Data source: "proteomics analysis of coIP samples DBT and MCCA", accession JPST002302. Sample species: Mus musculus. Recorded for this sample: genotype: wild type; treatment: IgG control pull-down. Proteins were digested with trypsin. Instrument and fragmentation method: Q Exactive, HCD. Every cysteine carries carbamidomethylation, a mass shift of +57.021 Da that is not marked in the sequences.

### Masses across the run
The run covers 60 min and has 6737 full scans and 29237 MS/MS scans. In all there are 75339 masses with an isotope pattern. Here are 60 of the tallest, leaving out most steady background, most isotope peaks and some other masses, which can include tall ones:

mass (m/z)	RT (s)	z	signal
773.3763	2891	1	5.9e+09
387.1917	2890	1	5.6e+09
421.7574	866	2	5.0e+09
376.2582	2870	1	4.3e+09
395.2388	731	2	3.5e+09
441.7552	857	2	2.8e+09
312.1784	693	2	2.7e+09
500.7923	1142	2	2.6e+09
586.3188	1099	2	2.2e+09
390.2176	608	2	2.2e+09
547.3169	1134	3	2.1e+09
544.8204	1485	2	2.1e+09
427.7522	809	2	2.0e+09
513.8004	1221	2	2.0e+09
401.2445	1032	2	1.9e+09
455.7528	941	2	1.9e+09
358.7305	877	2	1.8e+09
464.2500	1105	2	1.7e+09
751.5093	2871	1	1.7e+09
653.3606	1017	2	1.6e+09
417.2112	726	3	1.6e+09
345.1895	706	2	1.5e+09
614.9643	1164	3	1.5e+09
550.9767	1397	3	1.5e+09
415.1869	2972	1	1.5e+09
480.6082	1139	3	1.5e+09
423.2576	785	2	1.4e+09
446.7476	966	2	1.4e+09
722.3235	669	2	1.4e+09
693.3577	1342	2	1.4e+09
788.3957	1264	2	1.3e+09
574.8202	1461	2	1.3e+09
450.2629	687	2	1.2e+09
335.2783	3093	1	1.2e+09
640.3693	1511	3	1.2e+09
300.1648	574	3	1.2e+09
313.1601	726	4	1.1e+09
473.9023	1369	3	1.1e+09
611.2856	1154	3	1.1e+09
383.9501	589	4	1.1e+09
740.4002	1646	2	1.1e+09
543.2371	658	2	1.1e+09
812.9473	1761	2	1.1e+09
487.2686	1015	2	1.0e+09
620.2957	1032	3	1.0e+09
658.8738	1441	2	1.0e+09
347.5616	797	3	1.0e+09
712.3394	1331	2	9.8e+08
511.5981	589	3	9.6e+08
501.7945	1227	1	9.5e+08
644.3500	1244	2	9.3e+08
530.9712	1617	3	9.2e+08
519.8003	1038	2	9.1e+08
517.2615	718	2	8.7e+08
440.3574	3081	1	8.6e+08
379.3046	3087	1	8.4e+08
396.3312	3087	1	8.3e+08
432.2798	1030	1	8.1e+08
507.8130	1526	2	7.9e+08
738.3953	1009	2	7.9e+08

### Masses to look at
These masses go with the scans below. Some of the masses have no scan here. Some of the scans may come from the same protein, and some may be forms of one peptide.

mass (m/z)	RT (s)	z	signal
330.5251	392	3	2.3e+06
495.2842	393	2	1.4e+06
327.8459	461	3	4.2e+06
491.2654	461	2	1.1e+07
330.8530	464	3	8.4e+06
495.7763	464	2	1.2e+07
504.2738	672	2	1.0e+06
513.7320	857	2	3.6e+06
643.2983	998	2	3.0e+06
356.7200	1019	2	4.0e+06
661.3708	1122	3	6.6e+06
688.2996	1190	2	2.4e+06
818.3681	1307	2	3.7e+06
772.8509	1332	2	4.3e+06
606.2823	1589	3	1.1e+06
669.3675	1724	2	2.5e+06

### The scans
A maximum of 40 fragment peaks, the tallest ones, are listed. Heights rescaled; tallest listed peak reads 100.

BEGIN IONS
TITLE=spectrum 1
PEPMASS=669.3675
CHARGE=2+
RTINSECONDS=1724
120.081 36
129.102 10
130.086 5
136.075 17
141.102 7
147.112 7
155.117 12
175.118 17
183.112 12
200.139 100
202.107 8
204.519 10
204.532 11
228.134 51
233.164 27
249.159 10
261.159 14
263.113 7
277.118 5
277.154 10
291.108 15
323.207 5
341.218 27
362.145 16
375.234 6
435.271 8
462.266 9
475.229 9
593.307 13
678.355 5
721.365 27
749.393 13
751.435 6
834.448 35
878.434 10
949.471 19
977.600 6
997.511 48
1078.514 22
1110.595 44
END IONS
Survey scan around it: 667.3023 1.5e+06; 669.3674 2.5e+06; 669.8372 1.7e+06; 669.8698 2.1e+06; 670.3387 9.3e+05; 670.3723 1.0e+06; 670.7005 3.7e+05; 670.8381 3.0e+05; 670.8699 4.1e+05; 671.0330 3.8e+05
Match: NILYLQMSSLR, confident
Annotation: 136.075 (immonium Y) | 175.118 (y_1) | 200.139 (a_2) | 228.134 (b_2) | 249.159 (int LY-CO) | 277.154 (int LY) | 323.207 (b_3-H2O) | 341.218 (b_3) | 375.234 (y_3) | 462.266 (y_4) | 593.307 (y_5) | 721.365 (y_6) | 834.448 (y_7) | 997.511 (y_8) | 1110.595 (y_9)

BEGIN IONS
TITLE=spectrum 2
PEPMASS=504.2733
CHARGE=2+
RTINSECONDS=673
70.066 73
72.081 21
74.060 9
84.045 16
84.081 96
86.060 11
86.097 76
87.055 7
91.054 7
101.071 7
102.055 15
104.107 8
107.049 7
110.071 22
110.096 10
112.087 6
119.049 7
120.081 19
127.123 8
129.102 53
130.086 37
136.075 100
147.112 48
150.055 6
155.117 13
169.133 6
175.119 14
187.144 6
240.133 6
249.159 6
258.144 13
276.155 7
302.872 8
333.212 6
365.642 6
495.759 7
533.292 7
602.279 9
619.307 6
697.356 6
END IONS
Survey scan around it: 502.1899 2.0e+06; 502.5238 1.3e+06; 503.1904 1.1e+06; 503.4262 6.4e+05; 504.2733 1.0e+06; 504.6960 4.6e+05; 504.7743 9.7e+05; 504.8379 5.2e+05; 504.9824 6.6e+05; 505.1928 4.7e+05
Match: (+26.02)-KYEATLEK, probable
Annotation: 74.060 (immonium T) | 84.045 (immonium E-H2O) | 84.081 (immonium K-NH3) | 86.097 (immonium L/I) | 102.055 (immonium E) | 127.123 (a_1) | 129.102 (y_1-H2O) | 130.086 (y_1-NH3) | 136.075 (immonium Y) | 147.112 (y_1) | 155.117 (b_1) | 258.144 (y_2-H2O) | 276.155 (y_2) | 495.759 (parent-NH3++) | 602.279 (b_5-NH3) | 619.307 (b_5)

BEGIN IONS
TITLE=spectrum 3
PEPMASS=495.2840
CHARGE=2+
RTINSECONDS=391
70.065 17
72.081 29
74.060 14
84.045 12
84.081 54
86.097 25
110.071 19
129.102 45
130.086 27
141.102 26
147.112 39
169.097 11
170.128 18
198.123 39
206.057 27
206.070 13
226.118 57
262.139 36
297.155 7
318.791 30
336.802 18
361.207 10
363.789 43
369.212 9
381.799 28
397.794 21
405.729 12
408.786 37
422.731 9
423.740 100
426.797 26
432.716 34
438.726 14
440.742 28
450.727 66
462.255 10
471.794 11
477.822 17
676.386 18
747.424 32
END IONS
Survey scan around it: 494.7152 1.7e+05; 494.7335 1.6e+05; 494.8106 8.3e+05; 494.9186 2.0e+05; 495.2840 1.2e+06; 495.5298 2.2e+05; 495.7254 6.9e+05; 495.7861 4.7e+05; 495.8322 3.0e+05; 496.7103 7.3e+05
Match: NKATLTVDK, confident
Annotation: 72.081 (immonium V) | 74.060 (immonium T) | 84.081 (immonium K-NH3) | 86.097 (immonium L/I) | 129.102 (y_1-H2O) | 130.086 (y_1-NH3) | 147.112 (y_1) | 226.118 (b_2-NH3) | 262.139 (y_2) | 297.155 (b_3-NH3) | 361.207 (y_3) | 462.255 (y_4) | 676.386 (y_6) | 747.424 (y_7)

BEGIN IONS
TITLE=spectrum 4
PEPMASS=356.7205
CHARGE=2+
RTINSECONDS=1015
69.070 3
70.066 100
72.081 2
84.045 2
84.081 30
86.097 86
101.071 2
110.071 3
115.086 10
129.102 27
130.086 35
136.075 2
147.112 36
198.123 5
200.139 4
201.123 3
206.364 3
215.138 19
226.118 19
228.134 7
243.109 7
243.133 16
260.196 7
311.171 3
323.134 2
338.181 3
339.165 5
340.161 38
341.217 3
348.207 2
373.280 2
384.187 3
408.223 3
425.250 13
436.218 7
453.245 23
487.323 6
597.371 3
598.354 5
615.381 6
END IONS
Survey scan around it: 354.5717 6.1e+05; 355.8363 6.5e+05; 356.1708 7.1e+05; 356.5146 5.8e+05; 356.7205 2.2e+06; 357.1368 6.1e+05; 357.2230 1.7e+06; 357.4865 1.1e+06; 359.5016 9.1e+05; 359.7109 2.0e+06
Match: AGPNLLK, likely; or GGQPLLK, unlikely
Annotation for the leading candidate: 70.066 (immonium P) | 84.081 (immonium K-NH3) | 86.097 (immonium L/I) | 101.071 (a_2) | 129.102 (y_1-H2O) | 130.086 (y_1-NH3) | 147.112 (y_1) | 198.123 (a_3) | 200.139 (int NL-CO) | 226.118 (b_3) | 228.134 (int NL) | 260.196 (y_2) | 323.134 (b_4-NH3) | 340.161 (b_4) | 341.217 (int NLL) | 348.207 (parent-NH3++) | 373.280 (y_3) | 425.250 (a_5) | 436.218 (b_5-NH3) | 453.245 (b_5) | 487.323 (y_4)

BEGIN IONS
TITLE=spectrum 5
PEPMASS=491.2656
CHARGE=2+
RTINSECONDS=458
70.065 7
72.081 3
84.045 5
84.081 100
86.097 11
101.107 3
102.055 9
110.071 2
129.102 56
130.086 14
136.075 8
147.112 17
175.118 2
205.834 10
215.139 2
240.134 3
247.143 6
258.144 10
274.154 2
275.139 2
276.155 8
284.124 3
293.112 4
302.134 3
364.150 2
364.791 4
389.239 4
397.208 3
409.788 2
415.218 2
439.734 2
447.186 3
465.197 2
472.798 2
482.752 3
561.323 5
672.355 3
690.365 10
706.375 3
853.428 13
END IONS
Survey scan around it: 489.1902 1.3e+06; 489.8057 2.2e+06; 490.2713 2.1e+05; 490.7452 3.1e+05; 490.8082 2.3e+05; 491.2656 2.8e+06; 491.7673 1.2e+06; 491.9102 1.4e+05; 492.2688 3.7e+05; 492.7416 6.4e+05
Match: KYEATLEK, confident
Annotation: 84.045 (immonium E-H2O) | 84.081 (immonium K-NH3) | 86.097 (immonium L/I) | 101.107 (a_1) | 102.055 (immonium E) | 129.102 (y_1-H2O) | 130.086 (y_1-NH3) | 136.075 (immonium Y) | 147.112 (y_1) | 258.144 (y_2-H2O) | 274.154 (b_2-H2O) | 275.139 (b_2-NH3) | 276.155 (y_2) | 284.124 (int EAT-H2O) | 302.134 (int EAT) | 364.150 (int YEA) | 389.239 (y_3) | 415.218 (int EATL) | 465.197 (int YEAT) | 482.752 (parent-NH3++) | 561.323 (y_5) | 672.355 (y_6-H2O) | 690.365 (y_6) | 706.375 (b_6) | 853.428 (y_7)

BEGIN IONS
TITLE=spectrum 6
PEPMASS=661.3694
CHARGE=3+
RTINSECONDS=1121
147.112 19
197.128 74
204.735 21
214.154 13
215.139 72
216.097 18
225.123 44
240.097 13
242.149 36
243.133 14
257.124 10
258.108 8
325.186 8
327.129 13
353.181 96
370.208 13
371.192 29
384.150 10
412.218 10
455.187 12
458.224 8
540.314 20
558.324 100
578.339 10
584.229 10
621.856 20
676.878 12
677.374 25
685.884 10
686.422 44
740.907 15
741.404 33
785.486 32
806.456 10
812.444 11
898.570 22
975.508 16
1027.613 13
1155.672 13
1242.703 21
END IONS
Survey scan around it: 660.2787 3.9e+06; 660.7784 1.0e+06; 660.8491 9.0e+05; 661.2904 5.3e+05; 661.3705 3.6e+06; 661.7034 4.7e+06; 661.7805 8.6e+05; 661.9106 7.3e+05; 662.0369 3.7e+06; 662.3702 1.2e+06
Match: E(+14.02)VQLQQSGAELVKPGASVK, probable
Annotation: 147.112 (y_1) | 214.154 (int QL-CO) | 215.139 (a_2) | 216.097 (int QS) | 225.123 (b_2-H2O) | 240.097 (int GAE-H2O) | 242.149 (int QL) | 243.133 (b_2) | 257.124 (int QQ) | 258.108 (int GAE) | 353.181 (b_3-H2O) | 370.208 (int QLQ) | 371.192 (b_3) | 412.218 (int PGASV) | 540.314 (y_6-H2O) | 558.324 (y_6) | 578.339 (y_12++) | 621.856 (y_13++) | 676.878 (y_14-H2O++) | 677.374 (y_14-NH3++) | 685.884 (y_14++) | 686.422 (y_7) | 740.907 (y_15-H2O++) | 741.404 (y_15-NH3++) | 785.486 (y_8) | 806.456 (y_16++) | 898.570 (y_9) | 1027.613 (y_10) | 1155.672 (y_12) | 1242.703 (y_13)

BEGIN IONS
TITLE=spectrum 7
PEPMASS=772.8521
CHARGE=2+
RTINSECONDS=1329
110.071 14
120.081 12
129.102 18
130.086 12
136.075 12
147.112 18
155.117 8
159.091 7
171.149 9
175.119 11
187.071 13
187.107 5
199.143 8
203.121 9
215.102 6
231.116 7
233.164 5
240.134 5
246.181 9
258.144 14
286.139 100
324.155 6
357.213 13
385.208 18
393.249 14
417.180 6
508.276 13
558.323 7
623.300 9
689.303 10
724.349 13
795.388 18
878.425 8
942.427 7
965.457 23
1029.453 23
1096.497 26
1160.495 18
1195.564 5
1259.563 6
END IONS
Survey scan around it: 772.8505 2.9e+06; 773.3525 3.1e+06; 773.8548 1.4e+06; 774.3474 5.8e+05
Match: ADVVMSM(+15.99)ATDDFVK, confident
Annotation: 120.081 (immonium F) | 129.102 (y_1-H2O) | 130.086 (y_1-NH3) | 147.112 (y_1) | 171.149 (int VV-CO) | 187.071 (b_2) | 187.107 (int DV-CO) | 199.143 (int VV) | 203.121 (int VM-CO) | 215.102 (int DV) | 231.116 (int VM) | 246.181 (y_2) | 258.144 (a_3) | 286.139 (b_3) | 357.213 (a_4) | 385.208 (b_4) | 393.249 (y_3) | 508.276 (y_4) | 623.300 (y_5) | 724.349 (y_6) | 795.388 (y_7) | 878.425 (y_8-CH4SO) | 942.427 (y_8) | 965.457 (y_9-CH4SO) | 1029.453 (y_9) | 1096.497 (y_10-CH4SO) | 1160.495 (y_10) | 1195.564 (y_11-CH4SO) | 1259.563 (y_11)

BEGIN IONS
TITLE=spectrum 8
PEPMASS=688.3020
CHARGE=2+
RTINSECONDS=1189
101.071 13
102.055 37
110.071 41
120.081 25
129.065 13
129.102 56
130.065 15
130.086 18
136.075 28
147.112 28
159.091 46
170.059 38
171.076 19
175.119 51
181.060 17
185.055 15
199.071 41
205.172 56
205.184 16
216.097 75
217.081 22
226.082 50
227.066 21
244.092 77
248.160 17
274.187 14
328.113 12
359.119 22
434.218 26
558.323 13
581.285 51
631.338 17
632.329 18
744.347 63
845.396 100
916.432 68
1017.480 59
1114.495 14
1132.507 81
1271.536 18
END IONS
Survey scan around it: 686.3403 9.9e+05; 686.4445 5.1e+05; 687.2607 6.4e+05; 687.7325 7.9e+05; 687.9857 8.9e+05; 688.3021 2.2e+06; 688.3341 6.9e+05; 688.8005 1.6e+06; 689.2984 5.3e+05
Match: NEDTATYFCVR, confident
Annotation: 102.055 (immonium E) | 120.081 (immonium F) | 136.075 (immonium Y) | 175.119 (y_1) | 199.071 (int DT-H2O) | 216.097 (a_2) | 217.081 (int DT) | 226.082 (b_2-H2O) | 227.066 (b_2-NH3) | 244.092 (b_2) | 274.187 (y_2) | 359.119 (b_3) | 434.218 (y_3) | 581.285 (y_4) | 744.347 (y_5) | 845.396 (y_6) | 916.432 (y_7) | 1017.480 (y_8) | 1114.495 (y_9-H2O) | 1132.507 (y_9)

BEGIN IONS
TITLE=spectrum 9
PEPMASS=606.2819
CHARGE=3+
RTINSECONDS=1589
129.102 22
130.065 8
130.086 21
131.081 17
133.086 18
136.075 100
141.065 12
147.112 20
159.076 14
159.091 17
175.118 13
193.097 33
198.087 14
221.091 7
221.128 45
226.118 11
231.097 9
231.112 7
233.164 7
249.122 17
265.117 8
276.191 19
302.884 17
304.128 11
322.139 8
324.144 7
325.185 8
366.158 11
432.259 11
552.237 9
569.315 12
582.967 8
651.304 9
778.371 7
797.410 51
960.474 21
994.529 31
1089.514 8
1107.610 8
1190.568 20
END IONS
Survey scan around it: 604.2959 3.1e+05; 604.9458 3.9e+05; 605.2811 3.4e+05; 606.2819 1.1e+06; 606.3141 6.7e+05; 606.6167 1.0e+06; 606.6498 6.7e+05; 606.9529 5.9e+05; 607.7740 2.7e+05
Match: ASGYTFTEYPMHWVK, confident
Annotation: 129.102 (y_1-H2O) | 130.086 (y_1-NH3) | 131.081 (a_2) | 136.075 (immonium Y) | 141.065 (b_2-H2O) | 147.112 (y_1) | 159.076 (b_2) | 159.091 (immonium W) | 193.097 (int GY-CO) | 198.087 (b_3-H2O) | 221.091 (int GY) | 221.128 (int TF-CO) | 231.097 (int TE) | 231.112 (int TF-H2O) | 249.122 (int TF) | 265.117 (int YT) | 304.128 (int GYT-H2O) | 322.139 (int GYT) | 324.144 (int HW) | 366.158 (int PMH) | 432.259 (y_3) | 552.237 (int PMHW) | 569.315 (y_4) | 651.304 (int PMHWV) | 797.410 (y_6) | 960.474 (y_7) | 1089.514 (y_8) | 1190.568 (y_9)

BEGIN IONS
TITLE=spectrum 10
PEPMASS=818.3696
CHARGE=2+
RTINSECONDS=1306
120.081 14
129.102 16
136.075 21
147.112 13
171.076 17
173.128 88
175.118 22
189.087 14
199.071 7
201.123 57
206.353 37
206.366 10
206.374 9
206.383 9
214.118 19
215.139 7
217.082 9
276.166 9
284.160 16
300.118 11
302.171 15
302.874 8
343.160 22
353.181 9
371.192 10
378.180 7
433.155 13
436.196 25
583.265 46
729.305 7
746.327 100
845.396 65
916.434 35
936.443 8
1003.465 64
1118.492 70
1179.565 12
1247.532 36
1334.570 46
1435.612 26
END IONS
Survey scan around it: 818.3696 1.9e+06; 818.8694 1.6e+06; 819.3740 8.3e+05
Match: SLTSEDSAVYFCTR, confident
Annotation: 120.081 (immonium F) | 136.075 (immonium Y) | 171.076 (int TS-H2O) | 173.128 (a_2) | 175.118 (y_1) | 189.087 (int TS) | 199.071 (int SE-H2O) | 201.123 (b_2) | 215.139 (int LT) | 217.082 (int SE) | 276.166 (y_2) | 284.160 (b_3-H2O) | 302.171 (b_3) | 371.192 (b_4-H2O) | 433.155 (int TSED) | 436.196 (y_3) | 583.265 (y_4) | 729.305 (y_5-NH3) | 746.327 (y_5) | 845.396 (y_6) | 916.434 (y_7) | 1003.465 (y_8) | 1118.492 (y_9) | 1247.532 (y_10) | 1334.570 (y_11) | 1435.612 (y_12)

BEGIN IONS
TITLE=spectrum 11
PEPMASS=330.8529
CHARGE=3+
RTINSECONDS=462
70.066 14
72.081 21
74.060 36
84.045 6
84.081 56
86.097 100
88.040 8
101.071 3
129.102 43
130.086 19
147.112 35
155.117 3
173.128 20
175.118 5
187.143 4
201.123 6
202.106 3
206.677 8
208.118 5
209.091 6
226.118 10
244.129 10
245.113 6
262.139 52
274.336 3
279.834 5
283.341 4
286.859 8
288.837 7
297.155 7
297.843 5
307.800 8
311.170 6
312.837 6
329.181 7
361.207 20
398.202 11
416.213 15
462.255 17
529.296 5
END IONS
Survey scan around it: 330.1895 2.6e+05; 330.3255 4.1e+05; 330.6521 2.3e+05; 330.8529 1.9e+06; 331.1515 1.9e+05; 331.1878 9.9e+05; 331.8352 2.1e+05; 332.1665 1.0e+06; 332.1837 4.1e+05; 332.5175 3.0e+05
Match: DKATLTVDK, probable
Annotation: 72.081 (immonium V) | 74.060 (y_1++) | 84.081 (immonium K-NH3) | 86.097 (immonium L/I) | 88.040 (a_1) | 129.102 (y_1-H2O) | 130.086 (y_1-NH3) | 147.112 (y_1) | 173.128 (int TV-CO) | 201.123 (int TV) | 226.118 (b_2-H2O) | 244.129 (b_2) | 245.113 (y_2-NH3) | 262.139 (y_2) | 297.155 (b_3-H2O) | 361.207 (y_3) | 398.202 (b_4-H2O) | 416.213 (b_4) | 462.255 (y_4) | 529.296 (b_5)

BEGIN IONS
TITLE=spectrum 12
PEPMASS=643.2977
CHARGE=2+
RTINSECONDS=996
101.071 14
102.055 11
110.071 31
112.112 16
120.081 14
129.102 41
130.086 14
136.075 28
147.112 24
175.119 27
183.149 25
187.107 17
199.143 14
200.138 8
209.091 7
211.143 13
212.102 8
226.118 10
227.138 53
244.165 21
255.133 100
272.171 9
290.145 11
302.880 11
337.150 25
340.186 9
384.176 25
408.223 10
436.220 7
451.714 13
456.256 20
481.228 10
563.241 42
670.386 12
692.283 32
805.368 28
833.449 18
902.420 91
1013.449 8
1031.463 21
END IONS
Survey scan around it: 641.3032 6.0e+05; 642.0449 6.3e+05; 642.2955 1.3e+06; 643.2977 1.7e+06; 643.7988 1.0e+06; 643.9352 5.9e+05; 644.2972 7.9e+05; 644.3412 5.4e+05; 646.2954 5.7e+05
Match: (+26.02)-IDEPLEGSEDR, likely
Annotation: 102.055 (immonium E) | 112.112 (a_1) | 175.119 (y_1) | 183.149 (int PL-CO) | 211.143 (int PL) | 227.138 (a_2) | 255.133 (b_2) | 290.145 (y_2) | 340.186 (int EPL) | 384.176 (b_3) | 451.714 (y_8++) | 481.228 (b_4) | 563.241 (y_5) | 692.283 (y_6) | 805.368 (y_7) | 902.420 (y_8) | 1013.449 (y_9-H2O) | 1031.463 (y_9)

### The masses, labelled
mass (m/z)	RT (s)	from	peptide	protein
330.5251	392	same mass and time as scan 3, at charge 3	NKATLTVDK	a variant or close relative of Igh
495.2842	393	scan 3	NKATLTVDK	a variant or close relative of Igh
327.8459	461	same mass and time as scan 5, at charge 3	KYEATLEK	Alb
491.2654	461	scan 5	KYEATLEK	Alb
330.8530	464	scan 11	DKATLTVDK	Igh
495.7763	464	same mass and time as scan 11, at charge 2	DKATLTVDK	Igh
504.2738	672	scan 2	(+26.02)-KYEATLEK	Alb
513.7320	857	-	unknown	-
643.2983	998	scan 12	(+26.02)-IDEPLEGSEDR (uncertain)	Hnrnpk, if the peptide is right
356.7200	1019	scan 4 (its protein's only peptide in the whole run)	AGPNLLK (uncertain)	Arap3, if the peptide is right (rests on one peptide)
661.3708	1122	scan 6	E(+14.02)VQLQQSGAELVKPGASVK	Igh
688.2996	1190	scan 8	NEDTATYFCVR	Ighv9-1
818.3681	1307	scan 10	SLTSEDSAVYFCTR	a variant or close relative of Igh
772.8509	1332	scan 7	ADVVMSM(+15.99)ATDDFVK	Hsdl2
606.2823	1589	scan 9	ASGYTFTEYPMHWVK	Ighv9-1
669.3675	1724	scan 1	NILYLQMSSLR	Ig heavy chain V region 914 (P18527)

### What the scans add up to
- Scans 3, 6 and 10: 3 peptides of Igh protein (Igh, Q58E61) or of its close relatives.
- Scans 8 and 9: 2 peptides of Immunoglobulin heavy variable 9-1 (Ighv9-1, A0A0B4J1P3). These scans cover residues 43-57 and 107-117 of its 117 residues.